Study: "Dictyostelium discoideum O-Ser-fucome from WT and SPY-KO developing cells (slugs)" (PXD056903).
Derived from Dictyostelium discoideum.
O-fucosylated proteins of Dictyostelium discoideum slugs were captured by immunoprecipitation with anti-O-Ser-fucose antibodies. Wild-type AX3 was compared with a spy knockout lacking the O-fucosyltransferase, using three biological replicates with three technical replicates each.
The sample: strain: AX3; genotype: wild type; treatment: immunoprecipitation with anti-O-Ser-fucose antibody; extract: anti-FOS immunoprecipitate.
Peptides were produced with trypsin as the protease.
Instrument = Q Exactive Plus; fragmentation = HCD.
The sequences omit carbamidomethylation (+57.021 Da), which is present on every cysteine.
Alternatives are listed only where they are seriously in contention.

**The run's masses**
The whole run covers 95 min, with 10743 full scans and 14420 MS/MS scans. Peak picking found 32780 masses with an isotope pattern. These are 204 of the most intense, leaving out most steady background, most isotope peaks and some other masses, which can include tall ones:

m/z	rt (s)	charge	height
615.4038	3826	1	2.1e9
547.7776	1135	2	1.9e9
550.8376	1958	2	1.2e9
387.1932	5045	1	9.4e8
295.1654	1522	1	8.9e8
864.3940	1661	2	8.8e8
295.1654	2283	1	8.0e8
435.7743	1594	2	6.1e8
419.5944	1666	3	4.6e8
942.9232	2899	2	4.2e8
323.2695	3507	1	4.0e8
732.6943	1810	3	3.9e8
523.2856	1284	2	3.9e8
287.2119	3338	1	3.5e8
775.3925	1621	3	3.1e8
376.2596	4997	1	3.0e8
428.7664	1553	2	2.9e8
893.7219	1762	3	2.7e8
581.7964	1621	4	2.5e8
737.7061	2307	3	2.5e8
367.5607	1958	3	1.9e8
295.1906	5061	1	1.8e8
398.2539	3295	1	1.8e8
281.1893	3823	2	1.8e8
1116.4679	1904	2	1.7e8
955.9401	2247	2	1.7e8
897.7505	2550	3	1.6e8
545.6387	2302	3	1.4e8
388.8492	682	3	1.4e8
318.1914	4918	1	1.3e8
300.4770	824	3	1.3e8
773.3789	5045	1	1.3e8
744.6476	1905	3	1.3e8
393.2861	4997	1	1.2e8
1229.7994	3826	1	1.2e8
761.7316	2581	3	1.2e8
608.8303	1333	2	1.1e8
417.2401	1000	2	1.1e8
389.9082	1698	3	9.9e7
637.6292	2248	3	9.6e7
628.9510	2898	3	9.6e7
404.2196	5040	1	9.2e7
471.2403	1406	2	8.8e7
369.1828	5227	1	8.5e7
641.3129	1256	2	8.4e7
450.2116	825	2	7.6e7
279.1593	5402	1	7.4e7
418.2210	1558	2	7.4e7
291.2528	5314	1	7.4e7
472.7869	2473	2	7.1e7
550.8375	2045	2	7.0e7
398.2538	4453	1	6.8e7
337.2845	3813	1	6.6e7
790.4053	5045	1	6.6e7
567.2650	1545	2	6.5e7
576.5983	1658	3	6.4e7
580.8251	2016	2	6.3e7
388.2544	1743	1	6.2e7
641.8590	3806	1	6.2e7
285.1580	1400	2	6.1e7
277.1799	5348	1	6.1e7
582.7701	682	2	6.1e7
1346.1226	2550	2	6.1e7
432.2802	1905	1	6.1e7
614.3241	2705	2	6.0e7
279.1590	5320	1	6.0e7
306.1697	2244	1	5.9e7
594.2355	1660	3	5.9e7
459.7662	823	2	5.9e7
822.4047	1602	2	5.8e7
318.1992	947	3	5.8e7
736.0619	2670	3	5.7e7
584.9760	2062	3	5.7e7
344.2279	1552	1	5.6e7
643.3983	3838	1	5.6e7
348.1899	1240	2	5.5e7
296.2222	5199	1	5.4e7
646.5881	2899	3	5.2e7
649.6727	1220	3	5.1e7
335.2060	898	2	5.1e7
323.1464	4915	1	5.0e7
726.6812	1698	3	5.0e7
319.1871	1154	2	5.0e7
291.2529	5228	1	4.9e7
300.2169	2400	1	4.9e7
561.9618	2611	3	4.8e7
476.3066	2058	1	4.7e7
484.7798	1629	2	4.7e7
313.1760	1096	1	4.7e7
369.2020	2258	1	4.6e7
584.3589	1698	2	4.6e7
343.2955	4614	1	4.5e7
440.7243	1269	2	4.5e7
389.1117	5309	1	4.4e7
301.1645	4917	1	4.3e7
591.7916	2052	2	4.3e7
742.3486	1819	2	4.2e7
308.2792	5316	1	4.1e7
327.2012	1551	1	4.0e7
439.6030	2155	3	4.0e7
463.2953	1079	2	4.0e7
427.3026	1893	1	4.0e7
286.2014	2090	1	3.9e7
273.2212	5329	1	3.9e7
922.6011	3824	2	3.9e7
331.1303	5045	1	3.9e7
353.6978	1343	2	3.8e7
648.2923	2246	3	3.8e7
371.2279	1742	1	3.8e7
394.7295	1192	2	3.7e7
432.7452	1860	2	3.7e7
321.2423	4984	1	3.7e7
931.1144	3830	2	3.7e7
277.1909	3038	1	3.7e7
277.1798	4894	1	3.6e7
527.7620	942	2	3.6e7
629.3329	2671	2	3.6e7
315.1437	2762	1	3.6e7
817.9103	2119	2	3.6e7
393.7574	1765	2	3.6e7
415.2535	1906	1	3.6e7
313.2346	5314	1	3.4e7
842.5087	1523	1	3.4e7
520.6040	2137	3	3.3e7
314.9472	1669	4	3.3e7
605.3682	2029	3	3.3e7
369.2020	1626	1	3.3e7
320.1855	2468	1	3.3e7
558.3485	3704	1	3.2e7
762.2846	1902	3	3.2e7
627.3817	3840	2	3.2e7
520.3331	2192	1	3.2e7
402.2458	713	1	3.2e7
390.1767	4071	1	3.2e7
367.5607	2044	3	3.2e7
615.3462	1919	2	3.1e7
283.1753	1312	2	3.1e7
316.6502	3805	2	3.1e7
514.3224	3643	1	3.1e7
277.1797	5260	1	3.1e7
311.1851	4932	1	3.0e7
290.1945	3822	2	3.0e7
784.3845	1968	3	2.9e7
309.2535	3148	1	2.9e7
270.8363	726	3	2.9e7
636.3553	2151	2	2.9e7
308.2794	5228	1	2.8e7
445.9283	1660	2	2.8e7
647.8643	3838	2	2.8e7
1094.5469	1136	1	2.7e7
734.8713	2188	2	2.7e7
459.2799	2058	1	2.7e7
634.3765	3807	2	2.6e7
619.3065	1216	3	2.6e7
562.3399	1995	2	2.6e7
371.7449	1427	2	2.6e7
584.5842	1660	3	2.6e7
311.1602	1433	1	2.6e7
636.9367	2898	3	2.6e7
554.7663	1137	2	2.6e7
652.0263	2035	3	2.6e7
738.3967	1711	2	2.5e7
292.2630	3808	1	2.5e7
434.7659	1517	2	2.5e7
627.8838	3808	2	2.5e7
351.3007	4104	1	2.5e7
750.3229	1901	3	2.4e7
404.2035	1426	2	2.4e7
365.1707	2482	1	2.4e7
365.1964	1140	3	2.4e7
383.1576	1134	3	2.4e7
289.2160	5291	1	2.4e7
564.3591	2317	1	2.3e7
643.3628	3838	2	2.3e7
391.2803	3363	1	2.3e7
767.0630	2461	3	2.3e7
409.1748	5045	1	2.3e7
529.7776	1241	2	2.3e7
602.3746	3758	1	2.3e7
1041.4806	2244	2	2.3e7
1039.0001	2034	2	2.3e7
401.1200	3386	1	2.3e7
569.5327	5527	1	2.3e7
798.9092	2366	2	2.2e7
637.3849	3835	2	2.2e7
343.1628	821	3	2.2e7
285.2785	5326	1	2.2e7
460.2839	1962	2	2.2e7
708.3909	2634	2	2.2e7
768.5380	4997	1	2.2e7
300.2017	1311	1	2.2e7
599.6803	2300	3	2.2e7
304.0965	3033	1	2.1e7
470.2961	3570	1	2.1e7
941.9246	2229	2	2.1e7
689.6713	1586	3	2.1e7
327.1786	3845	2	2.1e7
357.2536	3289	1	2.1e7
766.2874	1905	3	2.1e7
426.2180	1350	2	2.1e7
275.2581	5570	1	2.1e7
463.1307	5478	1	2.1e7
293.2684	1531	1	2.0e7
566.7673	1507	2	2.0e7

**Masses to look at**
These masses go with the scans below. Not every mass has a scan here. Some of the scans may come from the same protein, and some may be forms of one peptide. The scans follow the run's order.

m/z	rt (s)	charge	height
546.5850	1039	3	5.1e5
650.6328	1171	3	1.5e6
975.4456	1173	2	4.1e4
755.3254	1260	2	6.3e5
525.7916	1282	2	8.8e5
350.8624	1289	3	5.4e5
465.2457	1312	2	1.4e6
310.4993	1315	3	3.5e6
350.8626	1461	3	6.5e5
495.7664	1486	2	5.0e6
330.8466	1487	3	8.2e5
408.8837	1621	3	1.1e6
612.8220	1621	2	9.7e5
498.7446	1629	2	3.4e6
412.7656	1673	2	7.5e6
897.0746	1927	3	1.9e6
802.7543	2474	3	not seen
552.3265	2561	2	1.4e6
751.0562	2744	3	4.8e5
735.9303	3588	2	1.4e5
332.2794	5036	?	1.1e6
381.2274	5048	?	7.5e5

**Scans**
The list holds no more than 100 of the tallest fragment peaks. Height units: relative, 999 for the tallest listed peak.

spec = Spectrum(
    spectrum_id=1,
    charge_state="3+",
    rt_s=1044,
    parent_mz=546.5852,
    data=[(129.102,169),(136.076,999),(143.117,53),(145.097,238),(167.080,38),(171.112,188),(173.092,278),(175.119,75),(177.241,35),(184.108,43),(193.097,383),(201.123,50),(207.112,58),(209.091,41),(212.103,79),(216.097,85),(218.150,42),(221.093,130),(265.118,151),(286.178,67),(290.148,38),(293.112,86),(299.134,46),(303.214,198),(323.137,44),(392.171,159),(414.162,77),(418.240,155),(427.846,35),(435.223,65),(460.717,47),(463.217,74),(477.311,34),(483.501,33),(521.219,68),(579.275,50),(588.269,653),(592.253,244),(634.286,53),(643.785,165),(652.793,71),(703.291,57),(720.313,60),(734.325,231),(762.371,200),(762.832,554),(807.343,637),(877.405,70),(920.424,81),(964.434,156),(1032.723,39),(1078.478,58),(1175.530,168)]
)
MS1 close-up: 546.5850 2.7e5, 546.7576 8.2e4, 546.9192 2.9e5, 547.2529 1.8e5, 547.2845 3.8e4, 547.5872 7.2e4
Peptide call: IGYEPNSDSQEDRK (99%)
From: Uncharacterized protein (DDB_G0267804, Q55G58)
Assignments:
136.08,immonium Y
588.27,y10++
762.83,y13++
193.10,GY-CO internal
734.33,y12++
762.37,y6
303.21,y2
171.11,b2
129.10,y1-H2O
1175.53,y10
643.79,y11-H2O++
964.43,y8
418.24,y3
265.12,YE-CO internal
221.09,GY internal
293.11,YE internal
216.10,SQ internal
212.10,PN internal
414.16,PNSD internal
463.22,b4
652.79,y11++
877.41,y7
435.22,a4
1078.48,y9
143.12,a2
299.13,PNS internal
184.11,PN-CO internal

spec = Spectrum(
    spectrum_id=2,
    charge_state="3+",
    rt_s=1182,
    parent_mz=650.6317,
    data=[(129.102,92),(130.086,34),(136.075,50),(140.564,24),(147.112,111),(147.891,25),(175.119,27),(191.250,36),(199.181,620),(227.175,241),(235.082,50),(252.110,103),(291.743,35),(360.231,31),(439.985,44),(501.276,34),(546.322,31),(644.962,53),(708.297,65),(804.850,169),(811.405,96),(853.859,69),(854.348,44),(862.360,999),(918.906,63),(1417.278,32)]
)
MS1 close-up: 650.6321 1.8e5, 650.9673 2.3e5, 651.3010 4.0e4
Peptide call: IIDSDTNNHESGSGYNVK (90%)
From: Uncharacterized protein (DDB_G0267804, Q55G58)
Assignments:
862.36,y16++
199.18,a2
227.18,b2
804.85,y15++
147.11,y1
252.11,NH internal
811.41,y8
129.10,y1-H2O
853.86,y16-NH3++
918.91,y17++
644.96,parent-NH3+++
136.08,immonium Y
130.09,y1-NH3
360.23,y3

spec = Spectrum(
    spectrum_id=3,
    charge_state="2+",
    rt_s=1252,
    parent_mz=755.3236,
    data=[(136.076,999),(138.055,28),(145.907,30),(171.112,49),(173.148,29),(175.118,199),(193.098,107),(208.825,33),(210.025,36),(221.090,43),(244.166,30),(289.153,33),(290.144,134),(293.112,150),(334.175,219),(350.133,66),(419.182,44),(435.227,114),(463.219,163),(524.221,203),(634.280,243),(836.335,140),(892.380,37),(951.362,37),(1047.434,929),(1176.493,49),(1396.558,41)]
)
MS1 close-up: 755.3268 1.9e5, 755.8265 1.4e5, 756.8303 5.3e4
Relative to scan 1, the neutral mass is about 128.10 Da lighter. Recurring here: that scan's b2 and b4. Shifted by that mass: that scan's y2 to 175.12 (y1 here), y3 to 290.14 (y2 here), y6 to 634.28 (y5 here), y8 to 836.34 (y7 here), y10 to 1047.43 (y9 here).
Peptide call: IGYEPNSDSQEDR (99%)
From: Uncharacterized protein (DDB_G0267804, Q55G58)
Assignments:
136.08,immonium Y
1047.43,y9
634.28,y5
334.18,b3
524.22,y9++
175.12,y1
463.22,b4
293.11,YE internal
836.34,y7
290.14,y2
193.10,GY-CO internal
350.13,GYE internal
171.11,b2
1176.49,y10
419.18,y3
221.09,GY internal
1396.56,y12

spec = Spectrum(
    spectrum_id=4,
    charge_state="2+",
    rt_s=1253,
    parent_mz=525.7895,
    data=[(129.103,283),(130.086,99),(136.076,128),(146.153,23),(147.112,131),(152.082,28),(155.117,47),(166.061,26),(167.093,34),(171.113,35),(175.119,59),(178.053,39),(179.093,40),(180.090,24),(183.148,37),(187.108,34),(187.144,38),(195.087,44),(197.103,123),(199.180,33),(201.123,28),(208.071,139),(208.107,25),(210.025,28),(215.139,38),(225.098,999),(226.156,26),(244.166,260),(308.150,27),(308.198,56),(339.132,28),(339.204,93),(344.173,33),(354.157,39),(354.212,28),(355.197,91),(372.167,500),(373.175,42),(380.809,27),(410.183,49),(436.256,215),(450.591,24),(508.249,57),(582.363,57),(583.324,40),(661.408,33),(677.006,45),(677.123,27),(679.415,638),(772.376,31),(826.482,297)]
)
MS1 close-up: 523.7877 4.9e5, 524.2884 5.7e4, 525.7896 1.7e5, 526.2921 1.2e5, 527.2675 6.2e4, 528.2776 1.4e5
Peptide call: SHFPPIQPK (99%)
From: Uncharacterized protein (DDB_G0267804, Q55G58)
Assignments:
225.10,b2
679.42,y6
372.17,b3
826.48,y7
129.10,y1-H2O
244.17,y2
436.26,PPIQ internal
147.11,y1
197.10,a2
130.09,y1-NH3
339.20,PIQ internal
355.20,y3-NH3
582.36,y5
308.20,PPI internal
354.16,b3-H2O
344.17,a3
354.21,y3-H2O
226.16,y2-H2O

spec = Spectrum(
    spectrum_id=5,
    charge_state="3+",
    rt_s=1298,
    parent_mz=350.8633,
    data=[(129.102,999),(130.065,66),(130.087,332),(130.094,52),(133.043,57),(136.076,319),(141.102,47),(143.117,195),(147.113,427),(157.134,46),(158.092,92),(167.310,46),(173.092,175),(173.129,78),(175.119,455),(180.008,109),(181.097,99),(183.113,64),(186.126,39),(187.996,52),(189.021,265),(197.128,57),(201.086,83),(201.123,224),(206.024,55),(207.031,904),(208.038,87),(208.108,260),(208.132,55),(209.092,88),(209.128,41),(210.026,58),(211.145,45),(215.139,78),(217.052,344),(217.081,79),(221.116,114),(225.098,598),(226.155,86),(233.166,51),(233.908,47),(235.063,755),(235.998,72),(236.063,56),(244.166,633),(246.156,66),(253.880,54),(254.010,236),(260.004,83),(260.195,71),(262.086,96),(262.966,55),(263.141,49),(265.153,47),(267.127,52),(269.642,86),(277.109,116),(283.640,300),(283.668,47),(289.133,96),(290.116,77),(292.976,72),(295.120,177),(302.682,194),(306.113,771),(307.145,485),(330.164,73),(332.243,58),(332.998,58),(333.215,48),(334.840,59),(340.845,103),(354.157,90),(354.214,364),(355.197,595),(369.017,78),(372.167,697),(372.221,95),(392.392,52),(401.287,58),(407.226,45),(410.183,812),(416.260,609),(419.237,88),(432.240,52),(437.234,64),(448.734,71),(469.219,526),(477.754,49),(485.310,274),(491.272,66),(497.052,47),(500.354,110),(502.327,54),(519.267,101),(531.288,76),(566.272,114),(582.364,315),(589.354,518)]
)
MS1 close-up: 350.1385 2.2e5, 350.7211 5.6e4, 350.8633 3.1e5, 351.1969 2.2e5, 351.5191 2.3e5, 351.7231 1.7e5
The same neutral mass as scan 4, at another charge. Shared peaks include scan 4's b2, b3, y1, y2 and y5.
Peptide call: SHFPPIQPK (99%)
From: Uncharacterized protein (DDB_G0267804, Q55G58)
Assignments:
129.10,y1-H2O
372.17,b3
244.17,y2
225.10,b2
355.20,y3-NH3
469.22,b4
147.11,y1
354.21,y3-H2O
130.09,y1-NH3
582.36,y5
283.64,b5++
485.31,y4
566.27,b5
372.22,y3
354.16,b3-H2O
226.16,y2-H2O

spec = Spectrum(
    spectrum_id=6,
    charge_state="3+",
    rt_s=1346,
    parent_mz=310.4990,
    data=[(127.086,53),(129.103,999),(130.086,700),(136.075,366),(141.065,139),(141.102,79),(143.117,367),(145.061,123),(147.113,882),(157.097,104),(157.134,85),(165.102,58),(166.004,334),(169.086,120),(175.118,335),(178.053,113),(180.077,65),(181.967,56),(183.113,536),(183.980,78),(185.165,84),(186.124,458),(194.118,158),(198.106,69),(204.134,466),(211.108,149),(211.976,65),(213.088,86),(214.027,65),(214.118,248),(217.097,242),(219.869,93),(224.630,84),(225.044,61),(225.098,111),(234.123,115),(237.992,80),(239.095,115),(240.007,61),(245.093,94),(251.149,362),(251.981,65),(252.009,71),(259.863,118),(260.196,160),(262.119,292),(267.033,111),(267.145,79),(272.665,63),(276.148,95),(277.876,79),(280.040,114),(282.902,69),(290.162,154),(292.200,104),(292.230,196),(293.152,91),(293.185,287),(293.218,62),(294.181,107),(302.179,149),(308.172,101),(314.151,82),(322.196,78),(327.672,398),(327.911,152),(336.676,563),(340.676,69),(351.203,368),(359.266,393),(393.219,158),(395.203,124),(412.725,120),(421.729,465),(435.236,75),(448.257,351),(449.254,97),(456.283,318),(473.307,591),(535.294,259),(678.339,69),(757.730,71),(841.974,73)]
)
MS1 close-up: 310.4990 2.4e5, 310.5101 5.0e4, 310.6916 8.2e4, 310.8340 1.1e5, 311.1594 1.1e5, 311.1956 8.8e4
Peptide call: SGLHSPFGK (99%)
From: Uncharacterized protein (DDB_G0267804, Q55G58)
Assignments:
129.10,y1-H2O
147.11,y1
130.09,y1-NH3
336.68,y6++
204.13,y2
421.73,y8++
186.12,y2-H2O
327.67,y6-H2O++
351.20,y3
448.26,y4
393.22,y7++
395.20,b4
145.06,b2
412.73,y8-H2O++
308.17,GLH internal
224.63,y4++
435.24,LHSP internal
198.11,b4++

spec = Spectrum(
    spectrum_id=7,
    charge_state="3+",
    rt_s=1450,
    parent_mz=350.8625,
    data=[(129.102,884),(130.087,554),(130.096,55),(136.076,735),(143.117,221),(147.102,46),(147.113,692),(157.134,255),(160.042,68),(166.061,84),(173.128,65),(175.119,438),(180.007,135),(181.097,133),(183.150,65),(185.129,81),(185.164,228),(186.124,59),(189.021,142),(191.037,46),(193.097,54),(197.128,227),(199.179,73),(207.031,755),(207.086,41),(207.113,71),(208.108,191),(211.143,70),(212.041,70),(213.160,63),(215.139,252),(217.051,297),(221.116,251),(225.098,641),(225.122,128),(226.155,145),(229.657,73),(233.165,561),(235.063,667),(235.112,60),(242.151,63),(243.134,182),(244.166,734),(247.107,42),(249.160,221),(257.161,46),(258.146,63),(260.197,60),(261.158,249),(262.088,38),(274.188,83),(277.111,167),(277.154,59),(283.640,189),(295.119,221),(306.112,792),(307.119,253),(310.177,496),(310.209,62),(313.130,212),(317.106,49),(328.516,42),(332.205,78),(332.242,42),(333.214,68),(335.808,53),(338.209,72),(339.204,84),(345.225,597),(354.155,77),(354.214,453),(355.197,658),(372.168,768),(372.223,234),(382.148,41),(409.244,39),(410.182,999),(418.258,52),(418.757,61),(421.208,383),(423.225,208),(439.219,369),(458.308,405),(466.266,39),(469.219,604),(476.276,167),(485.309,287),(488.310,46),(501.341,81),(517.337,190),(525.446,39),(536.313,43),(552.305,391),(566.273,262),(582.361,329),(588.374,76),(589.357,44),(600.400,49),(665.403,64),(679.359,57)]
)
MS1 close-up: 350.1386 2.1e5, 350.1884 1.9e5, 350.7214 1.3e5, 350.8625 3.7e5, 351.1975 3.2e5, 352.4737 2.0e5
Same neutral mass as scan 4, in a different charge state, but 3 min later. Shared peaks include scan 4's b2, b3, y1, y2 and y5.
Peptide call: SHFPPIQPK (99%)
From: Uncharacterized protein (DDB_G0267804, Q55G58)
Assignments:
129.10,y1-H2O
372.17,b3
244.17,y2
147.11,y1
355.20,y3-NH3
225.10,b2
469.22,b4
130.09,y1-NH3
354.21,y3-H2O
582.36,y5
485.31,y4
566.27,b5
372.22,y3
283.64,b5++
226.16,y2-H2O
339.20,PIQ internal
354.16,b3-H2O
235.11,b4++
679.36,b6
207.09,b2-H2O

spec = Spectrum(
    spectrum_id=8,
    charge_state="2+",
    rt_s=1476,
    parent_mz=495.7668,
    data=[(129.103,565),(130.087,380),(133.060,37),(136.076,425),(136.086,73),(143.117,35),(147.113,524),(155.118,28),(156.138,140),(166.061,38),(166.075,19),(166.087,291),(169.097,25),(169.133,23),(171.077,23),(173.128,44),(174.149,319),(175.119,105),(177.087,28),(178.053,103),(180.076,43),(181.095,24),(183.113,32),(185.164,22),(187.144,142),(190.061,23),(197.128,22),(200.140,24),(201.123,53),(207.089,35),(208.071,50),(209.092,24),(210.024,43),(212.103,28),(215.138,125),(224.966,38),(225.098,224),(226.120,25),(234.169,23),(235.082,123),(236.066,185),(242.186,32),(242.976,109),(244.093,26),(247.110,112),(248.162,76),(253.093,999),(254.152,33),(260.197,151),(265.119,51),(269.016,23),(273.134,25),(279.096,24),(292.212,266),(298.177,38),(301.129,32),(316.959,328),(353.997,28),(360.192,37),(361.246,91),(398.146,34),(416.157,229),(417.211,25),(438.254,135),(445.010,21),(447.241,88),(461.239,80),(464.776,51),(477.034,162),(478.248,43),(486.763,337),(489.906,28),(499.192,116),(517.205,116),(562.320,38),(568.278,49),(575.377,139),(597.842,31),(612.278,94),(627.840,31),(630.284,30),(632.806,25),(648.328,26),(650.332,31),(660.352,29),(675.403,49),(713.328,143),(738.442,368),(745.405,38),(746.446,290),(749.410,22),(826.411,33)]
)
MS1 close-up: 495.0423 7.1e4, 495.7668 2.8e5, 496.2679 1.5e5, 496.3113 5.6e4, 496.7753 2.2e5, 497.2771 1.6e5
Peptide call: DHYTITLK (99%)
From: Uncharacterized protein (DDB_G0267804, Q55G58)
Assignments:
253.09,b2
129.10,y1-H2O
147.11,y1
136.08,immonium Y
130.09,y1-NH3
738.44,y6
486.76,parent-H2O++
416.16,b3
225.10,a2
260.20,y2
713.33,b6-H2O
187.14,TI-CO internal
575.38,y5
438.25,y7++
215.14,TI internal
235.08,b2-H2O
517.21,b4
499.19,b4-H2O
247.11,YT-H2O internal
612.28,b5-H2O
361.25,y3
265.12,YT internal
398.15,b3-H2O
826.41,b7-H2O
242.19,y2-H2O
301.13,HY internal
630.28,b5
273.13,HY-CO internal
197.13,TI-H2O internal

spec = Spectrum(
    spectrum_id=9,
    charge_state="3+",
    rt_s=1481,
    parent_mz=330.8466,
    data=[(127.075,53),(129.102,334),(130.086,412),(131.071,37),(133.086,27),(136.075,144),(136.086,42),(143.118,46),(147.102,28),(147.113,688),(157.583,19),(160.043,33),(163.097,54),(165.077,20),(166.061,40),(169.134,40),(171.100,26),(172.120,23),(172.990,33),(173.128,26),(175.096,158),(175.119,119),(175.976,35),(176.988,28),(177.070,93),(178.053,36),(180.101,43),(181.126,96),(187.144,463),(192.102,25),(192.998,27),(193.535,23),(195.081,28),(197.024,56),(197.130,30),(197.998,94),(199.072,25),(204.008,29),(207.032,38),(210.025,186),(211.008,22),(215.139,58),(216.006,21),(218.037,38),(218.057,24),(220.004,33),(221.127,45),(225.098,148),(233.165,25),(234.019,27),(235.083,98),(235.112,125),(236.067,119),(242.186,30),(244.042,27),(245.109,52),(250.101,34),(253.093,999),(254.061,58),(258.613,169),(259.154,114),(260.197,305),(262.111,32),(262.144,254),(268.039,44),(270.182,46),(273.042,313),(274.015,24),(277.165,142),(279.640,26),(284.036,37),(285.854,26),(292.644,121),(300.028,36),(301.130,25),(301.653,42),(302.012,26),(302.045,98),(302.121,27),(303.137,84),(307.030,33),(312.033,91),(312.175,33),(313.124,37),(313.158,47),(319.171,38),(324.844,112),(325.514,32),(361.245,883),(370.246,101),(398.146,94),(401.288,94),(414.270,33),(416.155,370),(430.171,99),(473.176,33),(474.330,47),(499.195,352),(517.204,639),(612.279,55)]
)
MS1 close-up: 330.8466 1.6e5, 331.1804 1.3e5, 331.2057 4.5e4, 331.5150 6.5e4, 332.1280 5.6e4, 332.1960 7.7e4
Same neutral mass as scan 8, at another charge and at about the same time. Recurring here: scan 8's b2, b3, b4, y1, y2 and y3.
Peptide call: DHYTITLK (99%)
From: Uncharacterized protein (DDB_G0267804, Q55G58)
Assignments:
253.09,b2
361.25,y3
147.11,y1
517.20,b4
187.14,TI-CO internal
130.09,y1-NH3
416.16,b3
499.20,b4-H2O
129.10,y1-H2O
260.20,y2
225.10,a2
136.08,immonium Y
324.84,parent-H2O+++
235.08,b2-H2O
181.13,y3++
398.15,b3-H2O
215.14,TI internal
612.28,b5-H2O
474.33,y4
250.10,b4-H2O++
197.13,TI-H2O internal
242.19,y2-H2O
301.13,HY internal
172.12,y3-H2O++

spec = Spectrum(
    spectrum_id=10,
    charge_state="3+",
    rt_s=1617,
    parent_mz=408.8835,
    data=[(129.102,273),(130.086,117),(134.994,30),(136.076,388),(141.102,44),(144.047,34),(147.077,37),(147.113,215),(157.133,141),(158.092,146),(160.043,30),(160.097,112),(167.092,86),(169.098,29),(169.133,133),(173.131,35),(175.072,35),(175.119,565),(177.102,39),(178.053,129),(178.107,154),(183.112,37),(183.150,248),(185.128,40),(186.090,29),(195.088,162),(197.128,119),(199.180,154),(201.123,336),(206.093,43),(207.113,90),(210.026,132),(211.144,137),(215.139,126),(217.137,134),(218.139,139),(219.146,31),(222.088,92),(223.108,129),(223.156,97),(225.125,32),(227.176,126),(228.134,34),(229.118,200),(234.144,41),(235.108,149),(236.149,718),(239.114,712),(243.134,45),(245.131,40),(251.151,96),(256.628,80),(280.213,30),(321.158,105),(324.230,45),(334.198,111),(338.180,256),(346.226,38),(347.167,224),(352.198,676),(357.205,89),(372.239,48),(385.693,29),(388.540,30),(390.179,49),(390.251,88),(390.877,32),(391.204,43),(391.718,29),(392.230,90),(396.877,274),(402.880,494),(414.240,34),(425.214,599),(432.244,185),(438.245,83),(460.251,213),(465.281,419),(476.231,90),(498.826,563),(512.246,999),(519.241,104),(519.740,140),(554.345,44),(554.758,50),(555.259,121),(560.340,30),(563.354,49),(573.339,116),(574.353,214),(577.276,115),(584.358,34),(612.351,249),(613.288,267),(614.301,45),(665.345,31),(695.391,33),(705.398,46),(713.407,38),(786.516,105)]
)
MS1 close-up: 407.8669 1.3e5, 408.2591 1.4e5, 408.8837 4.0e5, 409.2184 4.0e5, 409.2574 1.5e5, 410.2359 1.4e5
Peptide call: THILFTSSYR (99%)
From: Uncharacterized protein (DDB_G0267804, Q55G58)
Assignments:
512.25,y4
239.11,b2
352.20,b3
425.21,y3
175.12,y1
402.88,parent-H2O+++
465.28,b4
136.08,immonium Y
613.29,y5
338.18,y2
612.35,b5
199.18,IL-CO internal
158.09,y1-NH3
227.18,IL internal
321.16,y2-NH3
223.16,HI-CO internal
251.15,HI internal
357.21,b6++
256.63,y4++
713.41,b6
147.08,SS-CO internal
175.07,SS internal
584.36,a5
695.39,b6-H2O
391.72,b7-H2O++

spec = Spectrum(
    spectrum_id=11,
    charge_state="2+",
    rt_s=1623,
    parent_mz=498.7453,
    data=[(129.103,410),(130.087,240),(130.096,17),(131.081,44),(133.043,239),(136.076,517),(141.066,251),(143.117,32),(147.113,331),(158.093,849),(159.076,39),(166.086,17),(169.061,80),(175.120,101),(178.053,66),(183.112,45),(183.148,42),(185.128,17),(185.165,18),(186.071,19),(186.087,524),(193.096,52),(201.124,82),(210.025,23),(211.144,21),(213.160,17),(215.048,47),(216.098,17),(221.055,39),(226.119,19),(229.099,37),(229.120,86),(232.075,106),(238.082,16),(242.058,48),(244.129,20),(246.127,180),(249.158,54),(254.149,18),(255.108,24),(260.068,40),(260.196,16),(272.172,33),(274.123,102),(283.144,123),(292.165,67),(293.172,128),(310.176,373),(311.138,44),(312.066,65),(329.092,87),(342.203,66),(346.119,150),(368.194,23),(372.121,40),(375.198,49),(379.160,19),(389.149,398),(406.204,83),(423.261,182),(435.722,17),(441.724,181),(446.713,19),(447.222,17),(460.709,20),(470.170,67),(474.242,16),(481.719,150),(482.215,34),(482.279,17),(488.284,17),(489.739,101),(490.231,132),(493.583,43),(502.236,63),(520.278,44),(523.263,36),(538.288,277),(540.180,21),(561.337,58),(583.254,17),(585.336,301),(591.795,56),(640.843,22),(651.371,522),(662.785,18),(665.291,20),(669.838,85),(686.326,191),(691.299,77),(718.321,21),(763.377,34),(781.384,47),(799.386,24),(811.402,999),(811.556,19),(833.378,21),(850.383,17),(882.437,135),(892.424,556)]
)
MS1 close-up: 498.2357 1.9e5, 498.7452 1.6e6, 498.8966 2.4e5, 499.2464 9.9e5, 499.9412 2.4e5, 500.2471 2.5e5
Peptide call: NACLDLYK (99%)
From: Uncharacterized protein (DDB_G0267804, Q55G58)
Assignments:
811.40,y6
158.09,a2
186.09,b2
651.37,y5
136.08,immonium Y
129.10,y1-H2O
389.15,CLD internal
310.18,y2
147.11,y1
538.29,y4
130.09,y1-NH3
133.04,immonium C(cam)
423.26,y3
441.72,y7++
246.13,CL-CO internal
346.12,b3
882.44,y7
490.23,parent-NH3++
232.08,AC internal
274.12,CL internal
489.74,parent-H2O++
329.09,b3-NH3
229.12,LD internal
406.20,y6++
201.12,LD-CO internal
169.06,b2-NH3
292.17,y2-H2O
342.20,LDL internal
502.24,CLDL internal
520.28,y4-H2O
850.38,b7

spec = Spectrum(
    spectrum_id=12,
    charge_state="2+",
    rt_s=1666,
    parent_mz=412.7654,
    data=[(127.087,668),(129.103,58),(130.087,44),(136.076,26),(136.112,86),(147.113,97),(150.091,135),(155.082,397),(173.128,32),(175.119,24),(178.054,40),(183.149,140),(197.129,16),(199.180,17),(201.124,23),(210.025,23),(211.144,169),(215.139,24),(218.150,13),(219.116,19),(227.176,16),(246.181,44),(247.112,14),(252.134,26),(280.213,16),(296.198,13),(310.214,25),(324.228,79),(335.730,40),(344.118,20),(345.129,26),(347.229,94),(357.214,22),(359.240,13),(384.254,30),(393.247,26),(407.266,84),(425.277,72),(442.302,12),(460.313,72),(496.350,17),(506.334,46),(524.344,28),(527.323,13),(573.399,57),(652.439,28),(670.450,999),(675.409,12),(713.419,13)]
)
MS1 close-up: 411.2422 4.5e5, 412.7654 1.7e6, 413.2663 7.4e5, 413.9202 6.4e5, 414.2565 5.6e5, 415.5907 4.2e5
Peptide call: GPPLLTVK (99%)
From: Uncharacterized protein (DDB_G0267804, Q55G58)
Assignments:
670.45,y6
127.09,a2
155.08,b2
211.14,PL internal
183.15,PL-CO internal
147.11,y1
347.23,y3
324.23,PLL internal
460.31,y4
425.28,PLLT internal
129.10,y1-H2O
573.40,y5
130.09,y1-NH3
246.18,y2
335.73,y6++
173.13,TV-CO internal
384.25,y7++
524.34,PLLTV internal
652.44,y6-H2O
252.13,b3
215.14,LT internal
201.12,TV internal
199.18,LL-CO internal
197.13,LT-H2O internal
227.18,LL internal
442.30,y4-H2O

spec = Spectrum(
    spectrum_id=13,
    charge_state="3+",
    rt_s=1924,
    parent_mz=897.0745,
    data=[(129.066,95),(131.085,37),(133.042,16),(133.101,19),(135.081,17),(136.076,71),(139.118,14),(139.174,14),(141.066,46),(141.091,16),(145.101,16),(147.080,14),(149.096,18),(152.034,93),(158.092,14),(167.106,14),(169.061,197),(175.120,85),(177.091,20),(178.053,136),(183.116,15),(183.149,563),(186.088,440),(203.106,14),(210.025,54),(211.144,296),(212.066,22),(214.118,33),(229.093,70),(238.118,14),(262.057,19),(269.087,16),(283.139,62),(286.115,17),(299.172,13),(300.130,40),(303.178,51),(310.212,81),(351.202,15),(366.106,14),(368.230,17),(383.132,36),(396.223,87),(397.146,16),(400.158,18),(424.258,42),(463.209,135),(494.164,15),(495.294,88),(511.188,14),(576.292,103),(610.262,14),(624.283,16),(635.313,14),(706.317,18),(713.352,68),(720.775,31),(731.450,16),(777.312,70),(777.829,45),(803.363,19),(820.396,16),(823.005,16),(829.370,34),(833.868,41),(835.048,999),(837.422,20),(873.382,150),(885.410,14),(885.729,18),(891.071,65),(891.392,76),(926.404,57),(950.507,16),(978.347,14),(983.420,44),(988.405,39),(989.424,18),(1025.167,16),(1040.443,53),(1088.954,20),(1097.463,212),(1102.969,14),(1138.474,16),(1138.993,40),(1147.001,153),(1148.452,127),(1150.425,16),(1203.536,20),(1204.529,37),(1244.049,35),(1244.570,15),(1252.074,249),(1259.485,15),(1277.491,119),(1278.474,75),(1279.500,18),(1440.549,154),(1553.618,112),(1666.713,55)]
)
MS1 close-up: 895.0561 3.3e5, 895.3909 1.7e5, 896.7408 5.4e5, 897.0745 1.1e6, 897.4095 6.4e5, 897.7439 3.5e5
Peptide call: GQPIVNNNGQILYECDCHLCQR at M+1 (99%)
From: Uncharacterized protein (DDB_G0267804, Q55G58)
Assignments:
835.05,y20+++
183.15,PI-CO internal
186.09,b2
211.14,PI internal
1252.07,y20++
1097.46,y17++
169.06,b2-NH3
1440.55,y10
1147.00,y18++
873.38,y6
463.21,y3
1148.45,y8
1277.49,y9
1553.62,y11
576.29,y4
495.29,b5
396.22,b4
175.12,y1
310.21,PIV internal
136.08,immonium Y
229.09,NN internal
777.31,y11++
713.35,y5
891.07,parent-NH3+++
283.14,b3
926.40,y14++
1666.71,y12
1040.44,y16++
303.18,y2
983.42,y15++
424.26,PIVN internal
833.87,y12++
300.13,NGQ internal
988.41,y7
214.12,VN internal
720.78,y10++
1203.54,y19++
837.42,b8
1088.95,y17-NH3++
400.16,NNNG internal
286.12,NNG internal
368.23,a4
133.04,immonium C(cam)
820.40,b8-NH3
1138.47,y18-NH3++
1259.49,y9-H2O
158.09,a2
299.17,GQI internal

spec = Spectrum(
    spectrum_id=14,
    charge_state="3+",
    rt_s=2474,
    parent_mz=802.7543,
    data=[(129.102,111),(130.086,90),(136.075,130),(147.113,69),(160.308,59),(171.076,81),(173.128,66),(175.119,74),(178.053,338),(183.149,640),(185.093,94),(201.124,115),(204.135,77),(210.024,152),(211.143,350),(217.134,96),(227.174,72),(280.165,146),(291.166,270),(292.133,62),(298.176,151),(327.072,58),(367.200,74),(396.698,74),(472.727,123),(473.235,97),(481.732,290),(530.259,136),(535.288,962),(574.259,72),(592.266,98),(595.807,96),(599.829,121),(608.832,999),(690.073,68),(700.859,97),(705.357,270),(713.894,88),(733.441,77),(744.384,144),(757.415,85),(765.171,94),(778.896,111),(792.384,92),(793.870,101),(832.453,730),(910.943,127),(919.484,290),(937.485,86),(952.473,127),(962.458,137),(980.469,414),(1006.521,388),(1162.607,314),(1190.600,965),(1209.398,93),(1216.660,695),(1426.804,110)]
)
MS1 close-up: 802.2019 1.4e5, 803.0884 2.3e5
Peptide call: RSSSSSLSTSPLPLSSPSLPFSGK (99%)
From: Uncharacterized protein (DDB_G0267804, Q55G58)
Assignments:
608.83,y12++
1190.60,b12
535.29,y5
832.45,y8
1216.66,y12
183.15,PL-CO internal
980.47,b10
1006.52,y10
211.14,PL internal
1162.61,a12
919.48,y9
481.73,b10-H2O++
291.17,y3
705.36,b7
298.18,SPL internal
280.17,SPL-H2O internal
744.38,b15++
962.46,b10-H2O
530.26,b11-H2O++
952.47,a10
599.83,y12-H2O++
201.12,SL internal
129.10,y1-H2O
778.90,b16-H2O++
1426.80,y14
592.27,b6
700.86,b14++
595.81,b12++
185.09,SP internal
792.38,b8
130.09,y1-NH3
713.89,y14++
757.42,y15++
204.14,y2
396.70,b8++
574.26,b6-H2O
147.11,y1
173.13,SL-CO internal

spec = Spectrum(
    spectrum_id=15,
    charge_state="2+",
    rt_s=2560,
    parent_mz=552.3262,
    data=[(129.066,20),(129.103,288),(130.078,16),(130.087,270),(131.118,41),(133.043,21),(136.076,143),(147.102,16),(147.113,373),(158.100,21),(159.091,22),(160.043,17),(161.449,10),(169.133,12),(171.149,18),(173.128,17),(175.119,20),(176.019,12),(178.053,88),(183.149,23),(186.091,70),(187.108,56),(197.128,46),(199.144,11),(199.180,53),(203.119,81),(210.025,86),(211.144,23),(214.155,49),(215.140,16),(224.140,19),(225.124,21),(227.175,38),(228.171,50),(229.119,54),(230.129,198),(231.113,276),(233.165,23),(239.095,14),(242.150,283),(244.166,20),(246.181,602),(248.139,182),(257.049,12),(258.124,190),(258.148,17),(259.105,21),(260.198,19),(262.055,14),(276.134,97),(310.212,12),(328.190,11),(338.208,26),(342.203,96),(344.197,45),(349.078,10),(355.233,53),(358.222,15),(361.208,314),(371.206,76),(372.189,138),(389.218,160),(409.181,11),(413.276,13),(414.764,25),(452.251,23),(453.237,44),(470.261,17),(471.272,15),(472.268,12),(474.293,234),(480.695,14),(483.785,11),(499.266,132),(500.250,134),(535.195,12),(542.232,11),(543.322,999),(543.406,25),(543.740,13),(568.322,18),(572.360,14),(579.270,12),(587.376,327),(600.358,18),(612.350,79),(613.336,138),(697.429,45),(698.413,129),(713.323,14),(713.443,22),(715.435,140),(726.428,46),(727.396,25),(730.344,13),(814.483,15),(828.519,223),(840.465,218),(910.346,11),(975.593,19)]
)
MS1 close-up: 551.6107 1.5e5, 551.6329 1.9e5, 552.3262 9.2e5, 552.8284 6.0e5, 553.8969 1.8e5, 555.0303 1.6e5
Peptide call: QFLQLIDVK (99%)
From: Uncharacterized protein (DDB_G0267804, Q55G58)
Assignments:
543.32,parent-H2O++
246.18,y2
147.11,y1
587.38,y5
361.21,y3
129.10,y1-H2O
242.15,LQ internal
130.09,y1-NH3
474.29,y4
828.52,y7
840.47,b7-H2O
258.12,b2-H2O
248.14,a2
389.22,b3
715.44,y6
372.19,b3-NH3
613.34,b5-NH3
500.25,b4-NH3
499.27,b4-H2O
698.41,y6-NH3
276.13,b2
342.20,LID internal
612.35,b5-H2O
371.21,b3-H2O
229.12,ID internal
355.23,LQL internal
199.18,LI-CO internal
228.17,y2-H2O
214.16,LQ-CO internal
697.43,y6-H2O
227.18,LI internal
414.76,y7++
259.11,b2-NH3
975.59,y8
470.26,QLID internal
358.22,y6++
328.19,IDV internal

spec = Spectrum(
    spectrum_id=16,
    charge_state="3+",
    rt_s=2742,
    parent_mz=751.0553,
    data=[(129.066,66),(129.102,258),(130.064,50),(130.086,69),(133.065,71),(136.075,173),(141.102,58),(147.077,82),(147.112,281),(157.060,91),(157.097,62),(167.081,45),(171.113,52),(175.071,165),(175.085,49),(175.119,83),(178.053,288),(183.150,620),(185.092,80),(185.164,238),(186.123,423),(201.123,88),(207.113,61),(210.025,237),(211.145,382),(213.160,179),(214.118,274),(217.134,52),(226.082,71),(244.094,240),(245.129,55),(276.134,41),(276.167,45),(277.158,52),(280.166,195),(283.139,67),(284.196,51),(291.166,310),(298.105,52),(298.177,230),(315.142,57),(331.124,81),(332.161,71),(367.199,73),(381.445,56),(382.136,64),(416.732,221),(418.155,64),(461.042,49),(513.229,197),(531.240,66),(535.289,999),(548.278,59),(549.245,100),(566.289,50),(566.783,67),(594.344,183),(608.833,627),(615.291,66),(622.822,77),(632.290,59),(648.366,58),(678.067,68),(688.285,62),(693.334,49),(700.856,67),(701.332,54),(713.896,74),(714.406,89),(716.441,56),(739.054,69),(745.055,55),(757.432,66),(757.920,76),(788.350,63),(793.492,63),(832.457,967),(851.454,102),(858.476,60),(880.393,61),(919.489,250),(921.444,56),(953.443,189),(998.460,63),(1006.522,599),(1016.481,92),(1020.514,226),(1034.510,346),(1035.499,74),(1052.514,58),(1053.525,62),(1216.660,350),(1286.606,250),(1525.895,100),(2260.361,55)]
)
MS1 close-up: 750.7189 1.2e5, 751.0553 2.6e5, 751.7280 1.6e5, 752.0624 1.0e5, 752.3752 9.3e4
Peptide call: SSSSSLSTSPLPLSSPSLPFSGK at M+1 (99%)
From: Uncharacterized protein (DDB_G0267804, Q55G58)
Assignments:
535.29,y5
832.46,y8
608.83,y12++
183.15,PL-CO internal
1006.52,y10
186.12,y2-H2O
211.15,PL internal
1216.66,y12
1034.51,b11
291.17,y3
147.11,y1
129.10,y1-H2O
919.49,y9
244.09,b3-H2O
298.18,SPL internal
416.73,y8++
280.17,SPL-H2O internal
175.07,b2
851.45,y17++
549.25,b6
1016.48,b11-H2O
157.06,b2-H2O
201.12,SL internal
147.08,a2
331.12,b4-H2O
185.09,SP internal
713.90,y14++
332.16,PFS internal
130.09,y1-NH3
531.24,b6-H2O
418.16,b5-H2O
157.10,SP-CO internal
648.37,y6
245.13,PF internal
745.06,parent-NH3+++
217.13,PF-CO internal
167.08,SP-H2O internal

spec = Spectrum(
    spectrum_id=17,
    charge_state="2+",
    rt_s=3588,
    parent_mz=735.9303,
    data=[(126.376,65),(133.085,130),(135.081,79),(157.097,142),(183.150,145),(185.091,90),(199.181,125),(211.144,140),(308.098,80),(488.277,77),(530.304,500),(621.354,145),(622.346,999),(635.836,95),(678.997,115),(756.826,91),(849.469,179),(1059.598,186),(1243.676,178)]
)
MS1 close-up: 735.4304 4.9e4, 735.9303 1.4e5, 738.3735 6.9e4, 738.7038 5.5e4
Peptide call: LLPSPLIDLFWR at M+1 (85%) or anything else (15%)
From: Uncharacterized protein (DDB_G0267804, Q55G58)
Assignments:
622.35,y10++
530.30,y8++
1059.60,y8
849.47,y6
1243.68,y10
183.15,LP-CO internal
621.35,y4
157.10,PS-CO internal
211.14,LP internal
199.18,a2
185.09,PS internal

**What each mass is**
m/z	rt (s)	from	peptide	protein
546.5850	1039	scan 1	IGYEPNSDSQEDRK	Uncharacterized protein (Q55G58)
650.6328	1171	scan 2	IIDSDTNNHESGSGYNVK	Uncharacterized protein (Q55G58)
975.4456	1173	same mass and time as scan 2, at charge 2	IIDSDTNNHESGSGYNVK	Uncharacterized protein (Q55G58)
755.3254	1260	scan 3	IGYEPNSDSQEDR	Uncharacterized protein (Q55G58)
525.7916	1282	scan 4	SHFPPIQPK	Uncharacterized protein (Q55G58)
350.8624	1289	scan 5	SHFPPIQPK	Uncharacterized protein (Q55G58)
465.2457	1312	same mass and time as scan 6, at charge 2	SGLHSPFGK	Uncharacterized protein (Q55G58)
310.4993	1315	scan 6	SGLHSPFGK	Uncharacterized protein (Q55G58)
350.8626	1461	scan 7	SHFPPIQPK	Uncharacterized protein (Q55G58)
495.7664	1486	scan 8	DHYTITLK	Uncharacterized protein (Q55G58)
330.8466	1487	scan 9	DHYTITLK	Uncharacterized protein (Q55G58)
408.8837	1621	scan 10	THILFTSSYR	Uncharacterized protein (Q55G58)
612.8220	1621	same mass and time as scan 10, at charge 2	THILFTSSYR	Uncharacterized protein (Q55G58)
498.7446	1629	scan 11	NACLDLYK	Uncharacterized protein (Q55G58)
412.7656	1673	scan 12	GPPLLTVK	Uncharacterized protein (Q55G58)
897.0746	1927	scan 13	GQPIVNNNGQILYECDCHLCQR at M+1	Uncharacterized protein (Q55G58)
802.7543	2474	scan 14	RSSSSSLSTSPLPLSSPSLPFSGK	Uncharacterized protein (Q55G58)
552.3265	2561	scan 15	QFLQLIDVK	Uncharacterized protein (Q55G58)
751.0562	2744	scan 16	SSSSSLSTSPLPLSSPSLPFSGK at M+1	Uncharacterized protein (Q55G58)
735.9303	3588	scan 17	LLPSPLIDLFWR at M+1	Uncharacterized protein (Q55G58)
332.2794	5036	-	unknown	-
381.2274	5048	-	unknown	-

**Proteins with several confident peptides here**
- Scans 1, 2, 3, 4, 5, 6, 7, 8, 9, 10, 11, 12, 13, 14, 15, 16 and 17: 14 peptides of Uncharacterized protein (DDB_G0267804, Q55G58). These scans cover residues 125-154, 272-280, 371-378, 596-619, 876-883, 896-958 and 970-978 of its 989 residues.